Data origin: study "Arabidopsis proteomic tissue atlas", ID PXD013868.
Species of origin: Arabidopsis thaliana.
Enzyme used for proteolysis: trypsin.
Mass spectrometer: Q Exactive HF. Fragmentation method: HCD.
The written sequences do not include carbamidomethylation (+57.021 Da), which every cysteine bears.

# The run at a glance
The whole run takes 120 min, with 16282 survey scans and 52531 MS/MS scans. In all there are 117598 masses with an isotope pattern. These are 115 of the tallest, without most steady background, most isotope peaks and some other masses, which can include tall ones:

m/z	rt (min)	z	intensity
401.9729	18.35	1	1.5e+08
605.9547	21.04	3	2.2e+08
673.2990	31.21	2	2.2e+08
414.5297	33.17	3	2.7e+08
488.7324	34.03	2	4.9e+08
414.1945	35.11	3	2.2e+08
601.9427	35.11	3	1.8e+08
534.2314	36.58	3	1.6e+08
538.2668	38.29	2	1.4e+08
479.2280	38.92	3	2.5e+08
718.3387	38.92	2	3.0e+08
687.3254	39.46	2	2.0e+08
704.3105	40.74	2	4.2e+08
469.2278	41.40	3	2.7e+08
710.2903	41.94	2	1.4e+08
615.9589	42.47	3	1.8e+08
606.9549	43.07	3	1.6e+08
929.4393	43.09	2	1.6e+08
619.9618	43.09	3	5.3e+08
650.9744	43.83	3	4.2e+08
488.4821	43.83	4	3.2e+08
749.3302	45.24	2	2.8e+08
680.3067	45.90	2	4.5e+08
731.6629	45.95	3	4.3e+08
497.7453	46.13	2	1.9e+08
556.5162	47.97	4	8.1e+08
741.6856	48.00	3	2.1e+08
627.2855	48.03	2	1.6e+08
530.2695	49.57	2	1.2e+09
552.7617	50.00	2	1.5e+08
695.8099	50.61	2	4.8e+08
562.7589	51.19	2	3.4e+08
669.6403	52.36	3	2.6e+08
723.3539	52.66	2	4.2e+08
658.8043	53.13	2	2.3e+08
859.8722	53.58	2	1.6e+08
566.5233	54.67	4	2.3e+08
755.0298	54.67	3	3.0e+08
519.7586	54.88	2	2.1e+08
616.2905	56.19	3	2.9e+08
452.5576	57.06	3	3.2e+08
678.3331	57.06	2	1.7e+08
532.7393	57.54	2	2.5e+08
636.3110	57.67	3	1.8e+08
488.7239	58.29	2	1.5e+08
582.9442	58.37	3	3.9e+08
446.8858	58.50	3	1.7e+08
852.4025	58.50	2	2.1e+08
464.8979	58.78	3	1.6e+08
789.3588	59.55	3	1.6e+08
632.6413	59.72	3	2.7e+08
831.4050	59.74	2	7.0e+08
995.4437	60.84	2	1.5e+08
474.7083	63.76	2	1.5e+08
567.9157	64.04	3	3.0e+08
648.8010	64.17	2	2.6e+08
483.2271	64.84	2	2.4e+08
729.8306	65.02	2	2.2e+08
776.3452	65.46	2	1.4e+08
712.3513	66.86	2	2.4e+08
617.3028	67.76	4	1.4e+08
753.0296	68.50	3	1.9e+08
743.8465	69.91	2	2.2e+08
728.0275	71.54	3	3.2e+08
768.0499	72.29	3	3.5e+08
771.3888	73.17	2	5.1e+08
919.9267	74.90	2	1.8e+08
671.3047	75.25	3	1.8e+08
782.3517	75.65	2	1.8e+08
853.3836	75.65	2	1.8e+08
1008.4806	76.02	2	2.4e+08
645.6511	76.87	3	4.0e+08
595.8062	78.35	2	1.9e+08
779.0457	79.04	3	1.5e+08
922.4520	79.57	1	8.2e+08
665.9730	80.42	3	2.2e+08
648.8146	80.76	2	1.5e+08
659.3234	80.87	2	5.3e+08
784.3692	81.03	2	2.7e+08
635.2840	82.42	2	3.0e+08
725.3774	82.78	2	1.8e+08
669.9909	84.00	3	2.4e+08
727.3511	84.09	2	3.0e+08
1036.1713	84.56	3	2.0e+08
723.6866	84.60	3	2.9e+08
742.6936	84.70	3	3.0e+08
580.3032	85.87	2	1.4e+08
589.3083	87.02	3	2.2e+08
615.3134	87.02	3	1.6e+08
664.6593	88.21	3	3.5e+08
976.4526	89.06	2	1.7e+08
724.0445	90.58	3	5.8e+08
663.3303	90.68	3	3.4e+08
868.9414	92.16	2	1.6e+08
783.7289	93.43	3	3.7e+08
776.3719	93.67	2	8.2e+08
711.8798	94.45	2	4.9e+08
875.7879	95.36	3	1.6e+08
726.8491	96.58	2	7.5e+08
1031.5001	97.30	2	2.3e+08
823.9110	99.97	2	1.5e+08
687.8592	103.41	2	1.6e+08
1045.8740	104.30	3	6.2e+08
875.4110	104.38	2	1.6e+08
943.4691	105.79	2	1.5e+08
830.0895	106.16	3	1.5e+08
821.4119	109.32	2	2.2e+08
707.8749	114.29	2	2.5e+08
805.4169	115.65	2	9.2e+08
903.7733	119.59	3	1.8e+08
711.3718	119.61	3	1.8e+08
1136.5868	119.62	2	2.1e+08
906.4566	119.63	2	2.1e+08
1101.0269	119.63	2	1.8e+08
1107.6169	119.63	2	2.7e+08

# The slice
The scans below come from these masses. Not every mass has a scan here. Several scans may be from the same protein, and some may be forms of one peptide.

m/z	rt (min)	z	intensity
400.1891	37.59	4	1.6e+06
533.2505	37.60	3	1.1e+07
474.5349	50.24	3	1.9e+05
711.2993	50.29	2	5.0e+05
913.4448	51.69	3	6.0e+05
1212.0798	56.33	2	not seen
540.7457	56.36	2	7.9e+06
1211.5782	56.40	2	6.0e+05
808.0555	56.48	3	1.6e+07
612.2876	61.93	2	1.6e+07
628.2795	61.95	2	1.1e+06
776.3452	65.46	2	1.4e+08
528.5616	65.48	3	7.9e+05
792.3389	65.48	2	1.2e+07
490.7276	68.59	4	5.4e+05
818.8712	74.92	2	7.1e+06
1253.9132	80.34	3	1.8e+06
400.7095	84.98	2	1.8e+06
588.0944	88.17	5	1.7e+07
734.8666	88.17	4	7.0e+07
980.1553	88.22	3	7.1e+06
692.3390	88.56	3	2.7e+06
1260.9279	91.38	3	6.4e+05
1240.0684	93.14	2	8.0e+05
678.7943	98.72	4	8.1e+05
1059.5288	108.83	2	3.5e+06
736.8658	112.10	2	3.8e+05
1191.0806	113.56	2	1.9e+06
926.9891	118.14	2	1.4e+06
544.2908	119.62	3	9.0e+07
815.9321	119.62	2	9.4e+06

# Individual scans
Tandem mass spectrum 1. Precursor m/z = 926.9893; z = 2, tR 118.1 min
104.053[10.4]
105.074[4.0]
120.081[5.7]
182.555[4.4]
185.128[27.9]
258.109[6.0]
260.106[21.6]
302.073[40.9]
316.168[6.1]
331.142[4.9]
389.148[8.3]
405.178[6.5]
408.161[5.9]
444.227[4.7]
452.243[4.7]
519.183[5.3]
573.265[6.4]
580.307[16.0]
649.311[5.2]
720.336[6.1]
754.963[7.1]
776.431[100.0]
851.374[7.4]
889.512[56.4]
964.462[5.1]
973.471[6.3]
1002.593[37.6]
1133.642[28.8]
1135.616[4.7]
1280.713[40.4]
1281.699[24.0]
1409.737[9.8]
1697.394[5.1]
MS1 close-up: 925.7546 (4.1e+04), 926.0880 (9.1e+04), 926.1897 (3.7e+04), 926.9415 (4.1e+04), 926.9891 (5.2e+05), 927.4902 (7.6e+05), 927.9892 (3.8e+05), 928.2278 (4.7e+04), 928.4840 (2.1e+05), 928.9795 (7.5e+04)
Assignments: 452.243 y4; 580.307 y6 +GA; 776.431 y8 +PV; 889.512 y9 +L; 1002.593 y10 +I; 1133.642 y11 +M; 1280.713 y12 +F; 1409.737 y13 +E; 185.128 b2 +LA; 316.168 b3 +M; 444.227 b4 +Q; 573.265 b5 +E; 720.336 b6 +F; 851.374 b7 +M; 964.462 b8 +I; 258.109 int(QE); 260.106 int(MQ); 331.142 int(AMQ); 389.148 int(MQE); 405.178 int(QEF); 104.053 M immonium; 120.081 F immonium
Proposed peptides:
  LAMQEFMILPVGAASFK (confident, 99%)

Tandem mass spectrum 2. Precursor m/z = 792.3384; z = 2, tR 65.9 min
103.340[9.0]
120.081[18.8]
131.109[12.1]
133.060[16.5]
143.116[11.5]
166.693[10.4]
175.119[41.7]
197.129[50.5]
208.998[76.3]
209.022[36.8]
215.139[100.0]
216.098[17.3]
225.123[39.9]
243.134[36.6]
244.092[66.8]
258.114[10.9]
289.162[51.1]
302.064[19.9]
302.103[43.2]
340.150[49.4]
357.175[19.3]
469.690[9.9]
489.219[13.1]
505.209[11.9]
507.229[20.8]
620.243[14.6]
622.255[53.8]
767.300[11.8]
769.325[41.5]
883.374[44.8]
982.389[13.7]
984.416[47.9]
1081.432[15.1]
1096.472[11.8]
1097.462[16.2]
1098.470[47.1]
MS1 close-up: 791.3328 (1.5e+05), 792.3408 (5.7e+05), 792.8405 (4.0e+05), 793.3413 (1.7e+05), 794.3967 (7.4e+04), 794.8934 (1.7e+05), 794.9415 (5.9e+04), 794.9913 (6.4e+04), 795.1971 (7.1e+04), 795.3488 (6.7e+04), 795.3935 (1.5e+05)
Assignments: 175.119 y1 +R; 289.162 y2 +N; 507.229 y3 +W[+31.9898]; 622.255 y4 +D; 769.325 y5 +F; 883.374 y6 +N; 984.416 y7 +T; 1098.470 y8 +N; 243.134 b2 +EL; 489.219 y3-H2O; 1081.432 y8-NH3; 225.123 b2-H2O; 340.150 b3-H2O; 215.139 a2; 216.098 int(NT); 244.092 int(DQ); 357.175 int(LDQ); 120.081 F immonium
Proposed peptides:
  ELDQNTNFDW[+31.9898]NR (fairly confident, 90%)

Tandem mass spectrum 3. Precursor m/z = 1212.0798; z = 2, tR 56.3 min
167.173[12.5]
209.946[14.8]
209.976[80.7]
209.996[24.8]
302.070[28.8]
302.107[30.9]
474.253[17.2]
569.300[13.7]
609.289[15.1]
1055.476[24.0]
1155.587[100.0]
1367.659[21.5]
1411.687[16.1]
Assignments: 474.253 y4; 1155.587 y10; 1367.659 y12 +PD; 1055.476 b10; 609.289 int(PDAIPD)
Proposed peptides:
  AELESEPDAIPDPKPETEPETK as its M+1 isotope (tentative, 60%)
  other (tentative, 40%)

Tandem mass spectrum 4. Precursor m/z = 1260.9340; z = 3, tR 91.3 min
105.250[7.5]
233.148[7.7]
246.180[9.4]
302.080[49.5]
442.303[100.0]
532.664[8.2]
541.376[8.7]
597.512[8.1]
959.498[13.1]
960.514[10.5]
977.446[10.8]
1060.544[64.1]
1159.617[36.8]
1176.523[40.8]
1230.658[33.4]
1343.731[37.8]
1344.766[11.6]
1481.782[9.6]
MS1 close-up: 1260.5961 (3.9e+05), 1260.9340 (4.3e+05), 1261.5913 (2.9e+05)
Assignments: 246.180 y2 +VK; 442.303 y4 +PV; 541.376 y5 +V; 959.498 y9; 1060.544 y10 +T; 1159.617 y11 +V; 1230.658 y12 +A; 1343.731 y13 +L
Proposed peptides:
  NNDSCVVSGDETVEKNEEGCVILAVTSSDEVPVVK as its M+2 isotope (tentative, 50%)
  other (tentative, 50%)

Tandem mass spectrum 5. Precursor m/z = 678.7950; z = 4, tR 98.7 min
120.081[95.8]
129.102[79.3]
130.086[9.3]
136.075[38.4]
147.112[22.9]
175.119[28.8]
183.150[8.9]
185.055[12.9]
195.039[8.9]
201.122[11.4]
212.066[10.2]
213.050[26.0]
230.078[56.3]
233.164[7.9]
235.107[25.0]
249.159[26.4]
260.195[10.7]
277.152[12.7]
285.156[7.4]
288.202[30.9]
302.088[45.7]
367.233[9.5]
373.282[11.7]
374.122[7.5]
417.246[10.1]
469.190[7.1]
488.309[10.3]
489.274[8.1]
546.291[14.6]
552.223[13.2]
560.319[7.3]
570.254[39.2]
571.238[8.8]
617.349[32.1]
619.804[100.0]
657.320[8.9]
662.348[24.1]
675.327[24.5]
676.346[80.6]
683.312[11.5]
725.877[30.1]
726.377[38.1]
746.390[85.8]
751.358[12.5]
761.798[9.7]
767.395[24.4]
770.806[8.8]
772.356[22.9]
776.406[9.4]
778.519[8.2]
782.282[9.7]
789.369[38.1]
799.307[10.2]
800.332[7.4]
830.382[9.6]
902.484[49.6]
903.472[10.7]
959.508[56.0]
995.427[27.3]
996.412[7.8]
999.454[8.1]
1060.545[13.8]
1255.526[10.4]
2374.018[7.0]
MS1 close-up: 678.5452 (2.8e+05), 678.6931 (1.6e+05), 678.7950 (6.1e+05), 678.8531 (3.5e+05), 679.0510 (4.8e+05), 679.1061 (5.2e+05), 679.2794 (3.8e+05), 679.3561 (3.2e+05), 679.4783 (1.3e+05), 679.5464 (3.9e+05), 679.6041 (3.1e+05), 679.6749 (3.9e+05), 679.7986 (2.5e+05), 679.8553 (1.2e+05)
Assignments: no assignments
Proposed peptides: no reliable match
Seems to contain ions of: YLVQHHM[+15.9949]VDVIVTTTGGVEEDLIK, 4+, precursor 678.85. Ions: 147.112 y1; 260.195 y2; 277.152 b2; 373.282 y3; 488.309 y4; 617.349 y5; 746.390 y6; 902.484 y8; 959.508 y9

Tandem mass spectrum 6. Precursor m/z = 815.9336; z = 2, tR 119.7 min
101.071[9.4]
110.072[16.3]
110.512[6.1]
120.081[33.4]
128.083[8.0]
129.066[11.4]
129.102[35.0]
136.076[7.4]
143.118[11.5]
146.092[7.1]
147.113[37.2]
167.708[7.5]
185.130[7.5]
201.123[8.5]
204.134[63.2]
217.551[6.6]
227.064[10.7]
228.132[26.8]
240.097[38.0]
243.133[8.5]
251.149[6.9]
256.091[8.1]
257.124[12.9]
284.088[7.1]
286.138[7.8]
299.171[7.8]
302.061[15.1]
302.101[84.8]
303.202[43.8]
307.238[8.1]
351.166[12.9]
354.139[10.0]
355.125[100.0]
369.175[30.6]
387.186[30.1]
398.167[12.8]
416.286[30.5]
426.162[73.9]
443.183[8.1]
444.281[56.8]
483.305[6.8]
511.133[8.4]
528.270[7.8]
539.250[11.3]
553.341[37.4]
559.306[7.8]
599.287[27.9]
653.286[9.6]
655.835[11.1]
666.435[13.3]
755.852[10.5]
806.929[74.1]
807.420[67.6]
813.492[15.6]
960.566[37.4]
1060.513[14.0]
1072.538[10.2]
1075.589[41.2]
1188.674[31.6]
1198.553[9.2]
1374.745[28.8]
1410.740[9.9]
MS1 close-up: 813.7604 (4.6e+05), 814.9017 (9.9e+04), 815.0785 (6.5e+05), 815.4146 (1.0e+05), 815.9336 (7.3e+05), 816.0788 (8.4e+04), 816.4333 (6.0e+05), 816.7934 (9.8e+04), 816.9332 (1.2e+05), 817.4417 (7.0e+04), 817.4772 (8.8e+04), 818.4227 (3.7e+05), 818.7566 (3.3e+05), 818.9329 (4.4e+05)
Assignments: 147.113 y1 +K; 204.134 y2 +G; 303.202 y3 +V; 416.286 y4 +L; 553.341 y5 +H; 666.435 y6 +L; 813.492 y7 +F; 960.566 y8 +F; 1075.589 y9 +D; 1188.674 y10 +L; 1374.745 y12 +DA; 257.124 b2 +QQ; 443.183 b4 +DA; 129.102 y1-H2O; 240.097 b2-NH3; 354.139 b3-H2O; 355.125 b3-NH3; 426.162 b4-NH3; 539.250 b5-NH3; 653.286 b6-H2O; 1060.513 b9-H2O; 1198.553 b10-NH3; 599.287 b10-H2O++; 655.835 b11-H2O++; 101.071 a1; 806.929 parent-H2O++; 807.420 parent-NH3++; 251.149 int(LH); 110.072 H immonium; 120.081 F immonium
Proposed peptides:
  QQDALDFFLHLVGK (confident, 99%)

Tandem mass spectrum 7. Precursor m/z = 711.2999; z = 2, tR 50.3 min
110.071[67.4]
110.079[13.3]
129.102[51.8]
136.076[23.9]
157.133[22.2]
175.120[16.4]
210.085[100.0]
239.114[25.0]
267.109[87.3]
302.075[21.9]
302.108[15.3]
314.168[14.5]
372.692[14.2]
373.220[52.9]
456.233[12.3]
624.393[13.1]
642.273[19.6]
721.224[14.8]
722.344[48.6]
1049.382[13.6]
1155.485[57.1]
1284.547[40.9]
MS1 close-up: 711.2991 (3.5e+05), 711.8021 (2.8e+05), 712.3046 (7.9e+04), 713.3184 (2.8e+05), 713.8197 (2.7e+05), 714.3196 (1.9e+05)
Assignments: 175.120 y1 +R; 373.220 y3 +TP; 722.344 y6 +SFD; 1155.485 y9 +CCI; 1284.547 y10 +E; 267.109 b2 +HE; 1049.382 b8; 239.114 a2; 110.071 H immonium
Proposed peptides:
  HECCISFDTPR (confident, 99%)

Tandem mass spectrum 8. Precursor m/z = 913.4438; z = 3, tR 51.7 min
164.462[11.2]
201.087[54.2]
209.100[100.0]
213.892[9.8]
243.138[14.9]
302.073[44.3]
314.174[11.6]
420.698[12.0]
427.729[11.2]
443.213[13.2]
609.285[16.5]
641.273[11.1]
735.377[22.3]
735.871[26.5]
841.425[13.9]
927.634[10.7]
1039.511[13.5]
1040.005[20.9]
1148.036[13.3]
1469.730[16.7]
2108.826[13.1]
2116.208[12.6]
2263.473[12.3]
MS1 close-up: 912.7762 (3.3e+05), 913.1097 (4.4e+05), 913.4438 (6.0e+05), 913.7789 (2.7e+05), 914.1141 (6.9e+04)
Assignments: 1469.730 y13; 735.377 y13++; 841.425 y15++ +PD; 1039.511 y19++; 201.087 b2 +AE; 314.174 b3 +L; 443.213 b4 +E; 641.273 b6-H2O; 609.285 int(PDAIPD); 1040.005 y19++ M+1
Proposed peptides:
  AELESEPDAIPDPKPETEPETKGEK as its M+2 isotope (fairly confident, 90%)

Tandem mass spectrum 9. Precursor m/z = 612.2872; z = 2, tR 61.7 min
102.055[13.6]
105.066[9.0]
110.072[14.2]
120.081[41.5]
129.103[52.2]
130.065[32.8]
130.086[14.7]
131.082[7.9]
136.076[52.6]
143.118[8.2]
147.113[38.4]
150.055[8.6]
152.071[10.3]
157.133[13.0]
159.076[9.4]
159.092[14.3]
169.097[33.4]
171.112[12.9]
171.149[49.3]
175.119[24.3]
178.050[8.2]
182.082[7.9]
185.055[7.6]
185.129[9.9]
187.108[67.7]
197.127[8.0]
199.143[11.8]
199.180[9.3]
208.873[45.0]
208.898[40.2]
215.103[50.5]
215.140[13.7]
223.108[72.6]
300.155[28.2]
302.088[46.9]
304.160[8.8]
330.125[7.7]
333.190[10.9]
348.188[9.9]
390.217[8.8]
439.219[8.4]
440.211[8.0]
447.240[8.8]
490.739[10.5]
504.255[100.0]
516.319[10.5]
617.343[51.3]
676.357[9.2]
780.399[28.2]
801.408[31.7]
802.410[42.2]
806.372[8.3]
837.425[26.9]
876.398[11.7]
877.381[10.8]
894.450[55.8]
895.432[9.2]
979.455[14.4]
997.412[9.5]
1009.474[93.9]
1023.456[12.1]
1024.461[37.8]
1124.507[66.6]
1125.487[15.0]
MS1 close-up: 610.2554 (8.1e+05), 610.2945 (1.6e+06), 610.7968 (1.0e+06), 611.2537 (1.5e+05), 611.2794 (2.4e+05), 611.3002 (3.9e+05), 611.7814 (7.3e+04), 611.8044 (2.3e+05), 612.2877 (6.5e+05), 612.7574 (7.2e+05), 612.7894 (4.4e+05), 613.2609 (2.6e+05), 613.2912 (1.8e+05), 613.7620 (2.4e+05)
Assignments: 147.113 y1 +K; 333.190 y2 +W; 390.217 y3 +G; 447.240 y4 +G; 504.255 y5 +G; 617.343 y6 +I; 780.399 y7 +Y; 837.425 y8 +G; 894.450 y9 +G; 1009.474 y10 +D; 1124.507 y11 +D; 215.103 b2 +VD; 330.125 b3 +D; 129.103 y1-H2O; 130.086 y1-NH3; 439.219 y9-NH3++; 187.108 a2; 143.118 int(IG-CO); 171.112 int(IG); 136.076 Y immonium; 159.092 W immonium
Proposed peptides:
  VDDGGYIGGGWK (confident, 99%)

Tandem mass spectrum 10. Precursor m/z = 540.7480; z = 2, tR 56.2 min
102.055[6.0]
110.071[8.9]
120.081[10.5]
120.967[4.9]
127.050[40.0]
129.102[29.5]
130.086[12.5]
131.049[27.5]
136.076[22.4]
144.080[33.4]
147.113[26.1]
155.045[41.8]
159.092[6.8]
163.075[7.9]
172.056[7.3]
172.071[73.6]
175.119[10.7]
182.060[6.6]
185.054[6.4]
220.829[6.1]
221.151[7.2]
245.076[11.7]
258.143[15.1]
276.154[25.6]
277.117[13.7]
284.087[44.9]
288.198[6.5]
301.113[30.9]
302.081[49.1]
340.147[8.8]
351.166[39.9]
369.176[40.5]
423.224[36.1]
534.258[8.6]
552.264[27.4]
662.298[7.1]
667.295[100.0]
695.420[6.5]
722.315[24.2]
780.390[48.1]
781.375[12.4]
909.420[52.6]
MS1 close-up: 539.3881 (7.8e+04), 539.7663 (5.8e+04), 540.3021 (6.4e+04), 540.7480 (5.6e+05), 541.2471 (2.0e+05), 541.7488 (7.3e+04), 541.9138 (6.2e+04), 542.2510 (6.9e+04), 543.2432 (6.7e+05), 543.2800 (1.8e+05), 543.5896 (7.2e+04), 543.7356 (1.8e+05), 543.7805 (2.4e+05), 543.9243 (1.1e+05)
Assignments: 147.113 y1 +K; 276.154 y2 +E; 423.224 y3 +F; 552.264 y4 +E; 667.295 y5 +D; 909.420 y7 +EL; 172.071 b2 +GN; 301.113 b3 +E; 129.102 y1-H2O; 130.086 y1-NH3; 258.143 y2-H2O; 534.258 y4-H2O; 155.045 b2-NH3; 284.087 b3-NH3; 245.076 int(DE); 277.117 int(EF); 102.055 E immonium; 120.081 F immonium
Proposed peptides:
  GNELDEFEK (confident, 99%)

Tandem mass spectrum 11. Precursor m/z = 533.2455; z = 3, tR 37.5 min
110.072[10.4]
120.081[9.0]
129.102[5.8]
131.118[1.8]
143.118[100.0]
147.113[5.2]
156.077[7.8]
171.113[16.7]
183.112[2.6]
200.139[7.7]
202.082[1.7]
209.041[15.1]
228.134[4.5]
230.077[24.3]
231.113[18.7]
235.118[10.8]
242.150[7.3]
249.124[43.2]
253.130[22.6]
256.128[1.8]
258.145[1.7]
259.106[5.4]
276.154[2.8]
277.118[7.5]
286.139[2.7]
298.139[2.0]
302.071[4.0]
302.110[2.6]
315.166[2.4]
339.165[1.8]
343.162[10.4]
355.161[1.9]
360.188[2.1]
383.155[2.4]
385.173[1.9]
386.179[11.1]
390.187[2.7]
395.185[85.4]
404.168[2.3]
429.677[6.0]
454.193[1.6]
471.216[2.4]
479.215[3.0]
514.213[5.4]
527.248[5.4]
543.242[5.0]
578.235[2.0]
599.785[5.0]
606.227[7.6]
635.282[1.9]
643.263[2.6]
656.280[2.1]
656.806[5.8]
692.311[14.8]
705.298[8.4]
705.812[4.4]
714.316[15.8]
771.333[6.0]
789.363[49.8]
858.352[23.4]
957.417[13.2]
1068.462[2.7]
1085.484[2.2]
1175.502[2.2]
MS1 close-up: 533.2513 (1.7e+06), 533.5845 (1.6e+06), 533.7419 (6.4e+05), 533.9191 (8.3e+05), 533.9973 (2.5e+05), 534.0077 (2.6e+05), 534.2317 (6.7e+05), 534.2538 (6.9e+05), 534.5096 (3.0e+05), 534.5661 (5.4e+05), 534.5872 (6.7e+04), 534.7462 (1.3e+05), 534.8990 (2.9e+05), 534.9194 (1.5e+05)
Assignments: 156.077 y1 +H; 253.130 y2 +P; 390.187 y3 +H; 527.248 y4 +H; 858.352 y7 +SDE; 429.677 y7++; 957.417 y8 +V; 479.215 y8++; 1085.484 y9 +Q; 543.242 y9++; 599.785 y10++ +L; 656.806 y11++ +N; 714.316 y12++ +D; 171.113 b2 +GI; 286.139 b3 +D; 235.118 y2-H2O; 1068.462 y9-NH3; 705.812 y12-NH3++; 383.155 b4-NH3; 143.118 a2; 258.145 a3; 315.166 int(QVS); 343.162 int(IDN); 404.168 int(EHH); 110.072 H immonium
Proposed peptides:
  GIDNLQVSDEHHPH (fairly confident, 90%)

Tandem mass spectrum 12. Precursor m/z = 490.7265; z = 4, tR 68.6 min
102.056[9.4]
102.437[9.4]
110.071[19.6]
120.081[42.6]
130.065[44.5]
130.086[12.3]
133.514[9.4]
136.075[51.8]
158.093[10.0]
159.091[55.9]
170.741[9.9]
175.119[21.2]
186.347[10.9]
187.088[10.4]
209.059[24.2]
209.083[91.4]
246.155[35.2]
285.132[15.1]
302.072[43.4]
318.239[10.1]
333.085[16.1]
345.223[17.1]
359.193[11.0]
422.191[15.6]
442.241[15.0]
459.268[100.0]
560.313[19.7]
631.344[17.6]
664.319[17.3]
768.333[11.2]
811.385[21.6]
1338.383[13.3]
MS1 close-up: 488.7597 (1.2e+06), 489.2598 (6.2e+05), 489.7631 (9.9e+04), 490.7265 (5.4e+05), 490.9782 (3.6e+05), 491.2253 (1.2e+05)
Assignments: 175.119 y1 +R; 246.155 y2 +A; 345.223 y3 +V; 459.268 y4 +N; 560.313 y5 +T; 631.344 y6 +A; 285.132 b2 +FH; 422.191 b3 +H; 664.319 b5 +IE; 811.385 b6 +F; 158.093 y1-NH3; 442.241 y4-NH3; 333.085 int(CGD); 102.056 E immonium; 110.071 H immonium; 120.081 F immonium; 159.091 W immonium
Proposed peptides:
  FHHIEFWCGDATNVAR (confident, 99%)

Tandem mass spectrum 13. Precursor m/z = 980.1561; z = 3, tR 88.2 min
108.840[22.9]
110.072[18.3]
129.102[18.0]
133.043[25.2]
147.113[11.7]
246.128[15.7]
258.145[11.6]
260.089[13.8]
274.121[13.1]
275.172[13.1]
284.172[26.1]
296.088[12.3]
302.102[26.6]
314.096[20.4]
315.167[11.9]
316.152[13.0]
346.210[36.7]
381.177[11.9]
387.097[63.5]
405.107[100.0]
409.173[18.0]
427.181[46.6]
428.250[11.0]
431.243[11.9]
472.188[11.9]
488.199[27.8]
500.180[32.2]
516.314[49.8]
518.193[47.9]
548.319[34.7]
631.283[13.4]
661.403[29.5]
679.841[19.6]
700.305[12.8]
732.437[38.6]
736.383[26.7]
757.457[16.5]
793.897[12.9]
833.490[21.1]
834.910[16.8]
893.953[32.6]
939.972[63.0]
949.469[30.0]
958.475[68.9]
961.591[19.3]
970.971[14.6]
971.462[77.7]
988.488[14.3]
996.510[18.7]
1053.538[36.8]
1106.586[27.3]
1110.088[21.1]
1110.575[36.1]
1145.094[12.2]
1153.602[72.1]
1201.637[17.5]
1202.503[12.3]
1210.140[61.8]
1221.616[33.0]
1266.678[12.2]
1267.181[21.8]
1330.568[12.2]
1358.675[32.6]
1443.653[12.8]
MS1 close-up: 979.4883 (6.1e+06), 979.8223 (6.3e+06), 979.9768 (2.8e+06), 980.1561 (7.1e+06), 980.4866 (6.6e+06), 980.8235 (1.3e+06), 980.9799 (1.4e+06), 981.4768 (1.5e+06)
Assignments: 147.113 y1 +K; 284.172 y2 +H; 431.243 y3 +F; 988.488 y8; 834.910 y14++; 939.972 y16++ +PL; 996.510 y17++ +I; 1053.538 y18++ +N; 1110.088 y19++ +L; 1153.602 y20++ +S; 1210.140 y21++ +L; 1266.678 y22++ +I; 405.107 b3 +EDC; 518.193 b4 +I; 631.283 b5 +L; 129.102 y1-H2O; 971.462 y8-NH3; 1145.094 y20-NH3++; 1201.637 y21-NH3++; 387.097 b3-H2O; 500.180 b4-H2O; 700.305 b6-H2O; 246.128 int(CI-CO); 274.121 int(CI); 315.167 int(SLN); 428.250 int(LSLN); 110.072 H immonium; 133.043 C(cam) immonium; 1267.181 y22++ M+1
Proposed peptides:
  EDCILSLNIPLHEATNKDELEAFHK as its M+2 isotope (confident, 99%)

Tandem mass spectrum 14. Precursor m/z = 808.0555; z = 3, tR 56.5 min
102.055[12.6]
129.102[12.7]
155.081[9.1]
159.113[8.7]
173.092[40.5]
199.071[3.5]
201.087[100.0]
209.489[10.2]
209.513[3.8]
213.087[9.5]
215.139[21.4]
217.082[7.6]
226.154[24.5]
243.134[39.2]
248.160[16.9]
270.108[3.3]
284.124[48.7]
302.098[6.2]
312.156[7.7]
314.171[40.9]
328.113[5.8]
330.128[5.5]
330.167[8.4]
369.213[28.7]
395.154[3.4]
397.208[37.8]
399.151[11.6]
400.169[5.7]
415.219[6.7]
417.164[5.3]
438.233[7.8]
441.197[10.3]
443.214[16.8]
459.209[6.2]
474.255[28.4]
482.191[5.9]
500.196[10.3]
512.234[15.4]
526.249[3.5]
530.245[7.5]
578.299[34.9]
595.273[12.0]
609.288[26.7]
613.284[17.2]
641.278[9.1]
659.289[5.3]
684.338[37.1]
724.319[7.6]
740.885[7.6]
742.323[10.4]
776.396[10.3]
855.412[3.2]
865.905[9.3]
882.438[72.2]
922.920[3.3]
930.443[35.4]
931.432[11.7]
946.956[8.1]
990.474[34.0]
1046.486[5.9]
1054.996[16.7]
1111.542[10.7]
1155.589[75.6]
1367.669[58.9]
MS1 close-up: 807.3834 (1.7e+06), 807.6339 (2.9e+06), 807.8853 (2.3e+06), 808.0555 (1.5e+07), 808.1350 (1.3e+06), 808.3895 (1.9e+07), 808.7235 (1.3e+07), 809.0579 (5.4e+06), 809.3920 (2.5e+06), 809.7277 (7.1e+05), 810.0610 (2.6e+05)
Assignments: 248.160 y2 +TK; 474.255 y4 +PE; 930.443 y8; 1155.589 y10 +PK; 578.299 y10++; 1367.669 y12 +PD; 684.338 y12++; 740.885 y13++ +I; 776.396 y14++ +A; 882.438 y16++ +PD; 946.956 y17++ +E; 990.474 y18++ +S; 1054.996 y19++ +E; 1111.542 y20++ +L; 201.087 b2 +AE; 314.171 b3 +L; 443.214 b4 +E; 530.245 b5 +S; 659.289 b6 +E; 129.102 y1-H2O; 1046.486 y19-NH3++; 512.234 b5-H2O; 641.278 b6-H2O; 173.092 a2; 415.219 a4; 199.071 int(ES-H2O); 213.087 int(PD); 215.139 int(EL-CO); 217.082 int(ES); 226.154 int(PK); 243.134 int(EL); 284.124 int(PDA); 312.156 int(LES-H2O); 330.167 int(LES); 397.208 int(PDAI); 438.233 int(PDPK); 459.209 int(ELES); 609.288 int(PDAIPD); 102.055 E immonium
Proposed peptides:
  AELESEPDAIPDPKPETEPETK (confident, 99%)

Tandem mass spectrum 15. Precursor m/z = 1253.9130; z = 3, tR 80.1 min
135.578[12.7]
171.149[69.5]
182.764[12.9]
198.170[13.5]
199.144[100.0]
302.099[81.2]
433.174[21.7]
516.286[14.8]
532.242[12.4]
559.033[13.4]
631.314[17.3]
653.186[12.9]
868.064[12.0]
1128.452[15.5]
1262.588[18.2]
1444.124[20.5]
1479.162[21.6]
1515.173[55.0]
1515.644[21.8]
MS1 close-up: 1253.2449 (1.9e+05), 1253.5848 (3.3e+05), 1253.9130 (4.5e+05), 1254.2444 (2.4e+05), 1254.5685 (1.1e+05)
Assignments: 1444.124 y24++; 1515.173 y26++ +AA; 199.144 b2 +VV; 516.286 b5 +IGM[+15.9949]; 631.314 b6 +D; 171.149 a2; 433.174 int(IGM[+15.9949]D)
Proposed peptides:
  VVIGM[+15.9949]DVAASEFYSEDKTYDLNFKEENNN[+0.9840]GSQK as its M+1 isotope (doubtful, 25%)
  VVIGM[+15.9949]DVAASEFYSEDKTYDLNFKEENNNGSQK as its M+2 isotope (doubtful, 15%)
  VVIGM[+15.9949]DVAASEFYSEDKTYDLN[+0.9840]FKEENNNGSQK as its M+1 isotope (doubtful, 5%)
  VVIGM[+15.9949]DVAASEFYSEDKTYDLNFKEEN[+0.9840]NNGSQK as its M+1 isotope (doubtful, 5%)
  other (tentative, 50%)

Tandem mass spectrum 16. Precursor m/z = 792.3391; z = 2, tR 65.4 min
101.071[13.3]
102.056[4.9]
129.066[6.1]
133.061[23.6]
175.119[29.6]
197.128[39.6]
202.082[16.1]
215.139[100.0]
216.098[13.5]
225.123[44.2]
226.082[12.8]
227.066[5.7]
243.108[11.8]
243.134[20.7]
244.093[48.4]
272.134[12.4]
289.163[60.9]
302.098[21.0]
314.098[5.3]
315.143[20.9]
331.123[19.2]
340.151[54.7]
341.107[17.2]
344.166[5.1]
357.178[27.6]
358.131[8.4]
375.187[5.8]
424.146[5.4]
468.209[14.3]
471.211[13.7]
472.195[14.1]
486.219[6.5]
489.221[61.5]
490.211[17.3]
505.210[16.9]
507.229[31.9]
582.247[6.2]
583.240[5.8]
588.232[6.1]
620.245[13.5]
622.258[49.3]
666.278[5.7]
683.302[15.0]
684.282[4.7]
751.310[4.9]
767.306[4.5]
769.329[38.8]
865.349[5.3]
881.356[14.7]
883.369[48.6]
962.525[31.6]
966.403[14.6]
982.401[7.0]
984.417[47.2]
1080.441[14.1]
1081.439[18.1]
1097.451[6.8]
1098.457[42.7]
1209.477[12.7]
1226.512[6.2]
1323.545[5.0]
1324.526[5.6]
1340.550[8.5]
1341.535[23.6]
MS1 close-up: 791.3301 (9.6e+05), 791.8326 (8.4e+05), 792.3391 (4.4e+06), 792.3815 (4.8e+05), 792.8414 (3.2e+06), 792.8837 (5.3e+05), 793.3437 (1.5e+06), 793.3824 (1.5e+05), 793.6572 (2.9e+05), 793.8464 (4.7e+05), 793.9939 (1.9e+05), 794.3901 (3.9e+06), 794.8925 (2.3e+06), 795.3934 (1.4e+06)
The same precursor as scan 2. Shared peaks include scan 2's y1, y2, y3, y4, y5, y6, y7 and y8.
Assignments: 175.119 y1 +R; 289.163 y2 +N; 507.229 y3 +W[+31.9898]; 622.258 y4 +D; 769.329 y5 +F; 883.369 y6 +N; 984.417 y7 +T; 1098.457 y8 +N; 1226.512 y9 +Q; 1341.535 y10 +D; 243.134 b2 +EL; 486.219 b4 +DQ; 272.134 y2-NH3; 489.221 y3-H2O; 751.310 y5-H2O; 865.349 y6-H2O; 966.403 y7-H2O; 1080.441 y8-H2O; 1081.439 y8-NH3; 1323.545 y10-H2O; 1324.526 y10-NH3; 225.123 b2-H2O; 340.151 b3-H2O; 468.209 b4-H2O; 582.247 b5-H2O; 583.240 b5-NH3; 683.302 b6-H2O; 684.282 b6-NH3; 102.056 a1; 215.139 a2; 216.098 int(NT); 243.108 int(QN); 244.093 int(DQ); 357.178 int(LDQ); 101.071 Q immonium
Proposed peptides:
  ELDQNTNFDW[+31.9898]NR (fairly confident, 90%)

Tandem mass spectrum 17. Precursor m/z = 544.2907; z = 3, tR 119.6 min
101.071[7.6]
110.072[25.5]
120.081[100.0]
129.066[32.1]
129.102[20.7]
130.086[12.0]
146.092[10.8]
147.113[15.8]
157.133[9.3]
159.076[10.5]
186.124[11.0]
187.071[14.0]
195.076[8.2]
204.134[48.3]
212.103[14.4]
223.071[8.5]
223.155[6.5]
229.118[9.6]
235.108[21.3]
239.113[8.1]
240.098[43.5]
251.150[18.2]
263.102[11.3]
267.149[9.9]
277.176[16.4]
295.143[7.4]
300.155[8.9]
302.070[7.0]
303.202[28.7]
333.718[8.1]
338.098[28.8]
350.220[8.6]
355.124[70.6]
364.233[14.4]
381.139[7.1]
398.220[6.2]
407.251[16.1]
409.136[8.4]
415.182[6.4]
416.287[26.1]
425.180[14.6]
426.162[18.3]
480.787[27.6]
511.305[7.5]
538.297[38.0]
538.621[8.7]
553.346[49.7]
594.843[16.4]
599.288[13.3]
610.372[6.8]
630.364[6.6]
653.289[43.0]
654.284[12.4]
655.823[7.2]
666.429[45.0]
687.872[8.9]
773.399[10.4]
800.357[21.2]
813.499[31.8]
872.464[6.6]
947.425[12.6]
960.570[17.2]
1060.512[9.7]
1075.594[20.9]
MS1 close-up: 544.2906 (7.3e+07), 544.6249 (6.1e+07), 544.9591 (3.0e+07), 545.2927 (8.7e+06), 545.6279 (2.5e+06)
Same neutral mass as scan 6, in a different charge state and at about the same time. The peaks in common include that scan's y2, y3, y4, y5, y6, y7, y8 and y9.
Assignments: 147.113 y1 +K; 204.134 y2 +G; 303.202 y3 +V; 416.287 y4 +L; 553.346 y5 +H; 277.176 y5++; 666.429 y6 +L; 333.718 y6++; 813.499 y7 +F; 407.251 y7++; 960.570 y8 +F; 480.787 y8++; 1075.594 y9 +D; 538.297 y9++; 594.843 y10++ +L; 630.364 y11++ +A; 687.872 y12++ +D; 129.102 y1-H2O; 130.086 y1-NH3; 186.124 y2-H2O; 239.113 b2-H2O; 240.098 b2-NH3; 355.124 b3-NH3; 425.180 b4-H2O; 426.162 b4-NH3; 653.289 b6-H2O; 800.357 b7-H2O; 947.425 b8-H2O; 1060.512 b9-H2O; 599.288 b10-H2O++; 101.071 a1; 159.076 int(DA-CO); 187.071 int(DA); 223.155 int(LH-CO); 229.118 int(LD); 235.108 int(DF-CO); 251.150 int(LH); 263.102 int(DF); 267.149 int(FF-CO); 295.143 int(FF); 300.155 int(DAL); 350.220 int(HLV); 364.233 int(LHL); 398.220 int(FLH); 415.182 int(DALD); 511.305 int(FLHL); 110.072 H immonium; 120.081 F immonium
Proposed peptides:
  QQDALDFFLHLVGK (confident, 99%)

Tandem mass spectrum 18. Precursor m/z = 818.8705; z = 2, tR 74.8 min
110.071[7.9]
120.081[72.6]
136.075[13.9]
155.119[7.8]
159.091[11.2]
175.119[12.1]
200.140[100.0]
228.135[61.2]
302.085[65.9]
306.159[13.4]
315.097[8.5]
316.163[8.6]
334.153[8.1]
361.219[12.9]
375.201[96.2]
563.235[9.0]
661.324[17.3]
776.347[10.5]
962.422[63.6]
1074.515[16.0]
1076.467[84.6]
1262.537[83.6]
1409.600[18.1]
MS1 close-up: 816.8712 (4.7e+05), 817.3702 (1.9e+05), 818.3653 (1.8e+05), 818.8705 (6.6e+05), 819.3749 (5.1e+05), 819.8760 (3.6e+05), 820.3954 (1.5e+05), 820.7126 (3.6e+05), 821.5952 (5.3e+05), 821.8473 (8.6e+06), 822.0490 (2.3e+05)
Assignments: 175.119 y1 +R; 361.219 y3 +SV; 661.324 y6 +GNE; 776.347 y7 +D; 962.422 y9 +GE; 1076.467 y10 +N; 1262.537 y11 +W; 1409.600 y12 +F; 228.135 b2 +NL; 375.201 b3 +F; 200.140 a2; 306.159 int(FW-CO); 334.153 int(FW); 120.081 F immonium; 159.091 W immonium
Proposed peptides:
  NLFWNGEDGNESVR (confident, 99%)

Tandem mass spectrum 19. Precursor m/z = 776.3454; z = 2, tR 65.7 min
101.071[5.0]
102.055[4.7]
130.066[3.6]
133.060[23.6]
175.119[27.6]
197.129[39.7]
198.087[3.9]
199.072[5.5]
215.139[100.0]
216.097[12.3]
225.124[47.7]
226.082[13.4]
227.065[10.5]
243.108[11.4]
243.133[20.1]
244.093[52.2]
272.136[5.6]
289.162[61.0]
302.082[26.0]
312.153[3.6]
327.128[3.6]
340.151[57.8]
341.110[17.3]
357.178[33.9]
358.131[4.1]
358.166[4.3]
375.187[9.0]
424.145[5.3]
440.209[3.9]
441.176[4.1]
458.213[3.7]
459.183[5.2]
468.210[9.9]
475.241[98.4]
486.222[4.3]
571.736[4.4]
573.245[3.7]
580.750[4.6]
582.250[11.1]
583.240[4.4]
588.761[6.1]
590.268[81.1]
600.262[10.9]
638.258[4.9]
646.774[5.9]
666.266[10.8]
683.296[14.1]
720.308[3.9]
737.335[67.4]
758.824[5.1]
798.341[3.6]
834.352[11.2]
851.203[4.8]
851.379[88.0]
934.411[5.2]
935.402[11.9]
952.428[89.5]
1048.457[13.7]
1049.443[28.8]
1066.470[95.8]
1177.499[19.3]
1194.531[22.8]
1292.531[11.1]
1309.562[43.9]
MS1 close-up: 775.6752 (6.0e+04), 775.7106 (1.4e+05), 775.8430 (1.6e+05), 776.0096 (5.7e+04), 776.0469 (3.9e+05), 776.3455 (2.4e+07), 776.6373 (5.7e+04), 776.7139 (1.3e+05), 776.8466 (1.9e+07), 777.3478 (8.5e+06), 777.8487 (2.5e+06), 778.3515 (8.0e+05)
Relative to scan 2, the neutral mass is about 31.99 Da lighter. Shared peaks include scan 2's b2, y1 and y2. Moved by the same mass: that scan's y3 to 475.241, y4 to 590.268, y5 to 737.335, y6 to 851.379, y7 to 952.428.
Assignments: 175.119 y1 +R; 289.162 y2 +N; 475.241 y3 +W; 590.268 y4 +D; 737.335 y5 +F; 851.379 y6 +N; 952.428 y7 +T; 1066.470 y8 +N; 1194.531 y9 +Q; 1309.562 y10 +D; 243.133 b2 +EL; 358.166 b3 +D; 486.222 b4 +Q; 600.262 b5 +N; 272.136 y2-NH3; 458.213 y3-NH3; 573.245 y4-NH3; 720.308 y5-NH3; 834.352 y6-NH3; 934.411 y7-H2O; 935.402 y7-NH3; 1048.457 y8-H2O; 1049.443 y8-NH3; 1177.499 y9-NH3; 588.761 y9-H2O++; 1292.531 y10-NH3; 646.774 y10-NH3++; 225.124 b2-H2O; 340.151 b3-H2O; 468.210 b4-H2O; 582.250 b5-H2O; 583.240 b5-NH3; 683.296 b6-H2O; 102.055 a1; 215.139 a2; 198.087 int(NT-H2O); 216.097 int(NT); 243.108 int(QN); 244.093 int(DQ); 357.178 int(LDQ); 459.183 int(DQNT); 101.071 Q immonium
Proposed peptides:
  ELDQNTNFDWNR (confident, 99%)

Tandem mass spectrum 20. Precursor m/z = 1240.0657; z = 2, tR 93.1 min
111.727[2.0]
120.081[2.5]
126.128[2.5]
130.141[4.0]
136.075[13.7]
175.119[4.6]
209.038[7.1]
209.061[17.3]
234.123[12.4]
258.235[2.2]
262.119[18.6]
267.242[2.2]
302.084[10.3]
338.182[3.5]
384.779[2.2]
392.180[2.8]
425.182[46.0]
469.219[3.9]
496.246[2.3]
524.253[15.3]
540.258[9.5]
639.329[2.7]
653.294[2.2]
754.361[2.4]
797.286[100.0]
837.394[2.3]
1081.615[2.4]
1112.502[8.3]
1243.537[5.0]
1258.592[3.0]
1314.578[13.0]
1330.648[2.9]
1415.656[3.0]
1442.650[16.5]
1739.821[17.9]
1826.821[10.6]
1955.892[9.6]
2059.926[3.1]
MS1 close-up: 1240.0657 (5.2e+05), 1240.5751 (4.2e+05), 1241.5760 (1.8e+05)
Assignments: 175.119 y1 +R; 338.182 y2 +Y; 469.219 y3 +M; 540.258 y4 +A; 639.329 y5 +V; 754.361 y6 +D; 1112.502 y9 +TEQ; 1243.537 y10 +M; 1314.578 y11 +A; 1442.650 y12 +Q; 1739.821 y15 +PTV; 1826.821 y16 +S; 1955.892 y17 +E; 262.119 b2 +NF; 425.182 b3 +Y; 524.253 b4 +V; 653.294 b5 +E; 837.394 b7 +SP; 234.123 a2; 392.180 int(YVE); 120.081 F immonium; 136.075 Y immonium
Proposed peptides:
  NFYVESPTVQAMTEQDVAMYR (confident, 99%)

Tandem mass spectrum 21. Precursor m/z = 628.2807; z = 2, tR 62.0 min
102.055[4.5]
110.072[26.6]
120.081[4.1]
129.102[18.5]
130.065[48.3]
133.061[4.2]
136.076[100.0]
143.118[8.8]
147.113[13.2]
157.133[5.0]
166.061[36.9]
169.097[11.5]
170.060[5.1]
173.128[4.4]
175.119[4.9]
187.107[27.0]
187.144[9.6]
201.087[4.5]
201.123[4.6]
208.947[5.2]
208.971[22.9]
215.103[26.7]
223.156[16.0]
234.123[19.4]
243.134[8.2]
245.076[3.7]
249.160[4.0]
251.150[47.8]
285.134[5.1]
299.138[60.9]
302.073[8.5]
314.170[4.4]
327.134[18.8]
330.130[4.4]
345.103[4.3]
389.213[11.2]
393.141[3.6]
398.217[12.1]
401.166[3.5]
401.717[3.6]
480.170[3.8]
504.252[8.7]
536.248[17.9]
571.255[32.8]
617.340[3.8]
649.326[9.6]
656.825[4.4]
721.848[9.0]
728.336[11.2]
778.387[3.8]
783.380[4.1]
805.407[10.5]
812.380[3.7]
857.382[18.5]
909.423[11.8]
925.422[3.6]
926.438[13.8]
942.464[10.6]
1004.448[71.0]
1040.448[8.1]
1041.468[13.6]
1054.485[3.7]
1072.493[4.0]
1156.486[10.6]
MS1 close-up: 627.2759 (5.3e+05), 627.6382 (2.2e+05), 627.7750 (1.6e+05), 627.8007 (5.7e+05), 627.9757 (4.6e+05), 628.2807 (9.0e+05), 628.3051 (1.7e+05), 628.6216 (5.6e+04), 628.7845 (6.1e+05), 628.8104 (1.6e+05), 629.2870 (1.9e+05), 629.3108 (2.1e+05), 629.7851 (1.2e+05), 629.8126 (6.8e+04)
Relative to scan 9, the neutral mass is about 31.99 Da heavier. Recurring here: scan 9's b2, b3 and y1. Moved by the same mass: scan 9's y5 to 536.248, y6 to 649.326, y7 to 812.380, y9 to 926.438, y10 to 1041.468.
Assignments: 147.113 y1 +K; 536.248 y5; 649.326 y6 +I; 812.380 y7 +Y; 926.438 y9 +GG; 1041.468 y10 +D; 1156.486 y11 +D; 215.103 b2 +VD; 330.130 b3 +D; 129.102 y1-H2O; 909.423 y9-NH3; 187.107 a2; 345.103 int(DDGG); 393.141 int(DGGY); 136.076 Y immonium
Proposed peptides:
  VDDGGYIGGGW[+31.9898]K (fairly confident, 85%)
  other (doubtful, 15%)

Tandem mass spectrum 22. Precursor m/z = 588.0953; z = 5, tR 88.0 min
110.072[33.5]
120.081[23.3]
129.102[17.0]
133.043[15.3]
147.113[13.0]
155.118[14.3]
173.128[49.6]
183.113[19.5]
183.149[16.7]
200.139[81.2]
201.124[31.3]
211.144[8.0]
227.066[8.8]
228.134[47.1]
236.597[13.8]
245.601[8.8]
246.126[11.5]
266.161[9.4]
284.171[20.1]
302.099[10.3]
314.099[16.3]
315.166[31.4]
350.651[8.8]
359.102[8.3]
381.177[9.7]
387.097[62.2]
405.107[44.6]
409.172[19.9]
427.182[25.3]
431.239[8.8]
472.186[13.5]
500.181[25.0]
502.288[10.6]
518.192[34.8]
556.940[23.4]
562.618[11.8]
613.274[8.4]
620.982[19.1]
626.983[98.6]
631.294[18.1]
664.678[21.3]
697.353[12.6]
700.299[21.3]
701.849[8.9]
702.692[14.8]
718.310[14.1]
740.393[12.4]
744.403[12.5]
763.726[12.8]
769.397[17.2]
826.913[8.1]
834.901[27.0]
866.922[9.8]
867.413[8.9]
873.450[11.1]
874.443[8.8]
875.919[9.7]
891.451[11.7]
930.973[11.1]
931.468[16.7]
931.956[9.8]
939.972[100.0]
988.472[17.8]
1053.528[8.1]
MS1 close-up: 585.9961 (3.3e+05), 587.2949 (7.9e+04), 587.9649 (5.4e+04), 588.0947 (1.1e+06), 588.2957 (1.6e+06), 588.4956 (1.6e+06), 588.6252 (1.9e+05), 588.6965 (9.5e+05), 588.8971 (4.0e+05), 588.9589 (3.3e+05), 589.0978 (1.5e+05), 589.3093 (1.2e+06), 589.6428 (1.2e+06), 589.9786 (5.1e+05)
Assignments: 147.113 y1 +K; 284.171 y2 +H; 431.239 y3 +F; 744.403 y6 +LEA; 873.450 y7 +E; 988.472 y8 +D; 701.849 y12++; 834.901 y14++ +HE; 556.940 y14+++; 891.451 y15++ +L; 939.972 y16++ +P; 626.983 y16+++; 664.678 y17+++ +I; 1053.528 y18++ +N; 702.692 y18+++; 740.393 y19+++ +L; 405.107 b3 +EDC; 518.192 b4 +I; 718.310 b6 +LS; 129.102 y1-H2O; 266.161 y2-H2O; 930.973 y16-H2O++; 931.468 y16-NH3++; 227.066 b2-H2O; 387.097 b3-H2O; 500.181 b4-H2O; 613.274 b5-H2O; 700.299 b6-H2O; 173.128 int(LS-CO); 183.113 int(LS-H2O); 183.149 int(IP-CO); 200.139 int(LN-CO); 201.124 int(LS); 211.144 int(IP); 228.134 int(LN); 315.166 int(SLN); 110.072 H immonium; 120.081 F immonium; 133.043 C(cam) immonium
Proposed peptides:
  EDCILSLNIPLHEATNKDELEAFHK (confident, 99%)

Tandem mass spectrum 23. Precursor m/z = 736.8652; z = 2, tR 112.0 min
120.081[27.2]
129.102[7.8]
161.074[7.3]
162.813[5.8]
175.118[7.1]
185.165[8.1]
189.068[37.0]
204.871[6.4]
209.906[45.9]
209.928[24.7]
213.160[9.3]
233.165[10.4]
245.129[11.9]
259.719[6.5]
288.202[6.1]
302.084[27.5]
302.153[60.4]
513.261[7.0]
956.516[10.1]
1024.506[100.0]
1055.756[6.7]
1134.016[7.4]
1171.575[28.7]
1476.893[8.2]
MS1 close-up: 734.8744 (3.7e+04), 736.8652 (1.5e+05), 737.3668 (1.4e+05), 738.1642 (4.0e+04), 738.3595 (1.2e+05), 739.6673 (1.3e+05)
Assignments: 175.118 y1 +R; 1024.506 y8; 1171.575 y9 +F; 189.068 b2 +GM; 302.153 b3 +I; 161.074 a2; 245.129 int(MI); 120.081 F immonium
Proposed peptides:
  GMIFPFVDYVER (fairly confident, 85%)
  other (doubtful, 15%)

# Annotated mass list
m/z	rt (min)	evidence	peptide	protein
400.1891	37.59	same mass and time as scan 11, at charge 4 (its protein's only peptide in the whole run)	GIDNLQVSDEHHPH	CKL1 (rests on one peptide)
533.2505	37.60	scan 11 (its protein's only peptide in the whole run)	GIDNLQVSDEHHPH	CKL1 (rests on one peptide)
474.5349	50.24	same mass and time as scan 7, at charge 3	HECCISFDTPR	UBP14
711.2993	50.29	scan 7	HECCISFDTPR	UBP14
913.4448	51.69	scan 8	AELESEPDAIPDPKPETEPETKGEK as its M+2 isotope	At5g53140
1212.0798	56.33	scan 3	AELESEPDAIPDPKPETEPETK as its M+1 isotope (uncertain)	At5g53140, if the peptide is right
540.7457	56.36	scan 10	GNELDEFEK	APUM12
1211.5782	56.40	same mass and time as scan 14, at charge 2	AELESEPDAIPDPKPETEPETK	At5g53140
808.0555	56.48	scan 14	AELESEPDAIPDPKPETEPETK	At5g53140
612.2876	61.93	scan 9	VDDGGYIGGGWK	At5g53140
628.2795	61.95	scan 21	VDDGGYIGGGW[+31.9898]K	At5g53140
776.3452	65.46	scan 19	ELDQNTNFDWNR	UBP14
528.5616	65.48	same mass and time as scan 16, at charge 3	ELDQNTNFDW[+31.9898]NR	UBP14
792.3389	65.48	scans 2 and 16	ELDQNTNFDW[+31.9898]NR	UBP14
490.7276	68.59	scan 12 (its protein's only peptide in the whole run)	FHHIEFWCGDATNVAR	HPD (rests on one peptide)
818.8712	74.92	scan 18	NLFWNGEDGNESVR	APUM12
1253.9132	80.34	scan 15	VVIGM[+15.9949]DVAASEFYSEDKTYDLNFKEENNN[+0.9840]GSQK as its M+1 isotope (only a guess)	ENO2, if the peptide is right
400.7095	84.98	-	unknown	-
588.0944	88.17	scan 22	EDCILSLNIPLHEATNKDELEAFHK	UBP14
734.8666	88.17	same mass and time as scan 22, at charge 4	EDCILSLNIPLHEATNKDELEAFHK	UBP14
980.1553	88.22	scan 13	EDCILSLNIPLHEATNKDELEAFHK as its M+2 isotope	UBP14
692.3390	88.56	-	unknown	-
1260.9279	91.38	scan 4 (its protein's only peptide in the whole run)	NNDSCVVSGDETVEKNEEGCVILAVTSSDEVPVVK as its M+2 isotope (uncertain)	Mitochondrial import inner membrane translocase subunit TIM50 (Q9LRQ0), if the peptide is right (rests on one peptide)
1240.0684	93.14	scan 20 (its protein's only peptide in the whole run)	NFYVESPTVQAMTEQDVAMYR	RH30 (rests on one peptide)
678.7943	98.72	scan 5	unknown	-
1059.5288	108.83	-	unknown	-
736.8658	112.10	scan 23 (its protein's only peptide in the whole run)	GMIFPFVDYVER	ATX5 (rests on one peptide)
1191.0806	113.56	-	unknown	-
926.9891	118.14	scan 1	LAMQEFMILPVGAASFK	ENO2
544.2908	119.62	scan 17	QQDALDFFLHLVGK	UBP14
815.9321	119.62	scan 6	QQDALDFFLHLVGK	UBP14

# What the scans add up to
- Scans 2, 6, 7, 13, 16, 17, 19 and 22: 4 peptides of Ubiquitin carboxyl-terminal hydrolase 14 (UBP14, Q8L6Y1). These scans cover residues 23-33, 280-291, 413-426 and 464-488 of its 797 residues.
- Scans 8, 9, 14 and 21: 3 peptides of Probable protein phosphatase 2C 76 (At5g53140, Q94AT1). These scans cover residues 83-94 and 393-417 of its 420 residues. Scan 3 may belong here too.
- Scans 10 and 18: 2 peptides of Pumilio homolog 12 (APUM12, Q9LVC3). These scans cover residues 6-14 and 200-213 of its 596 residues.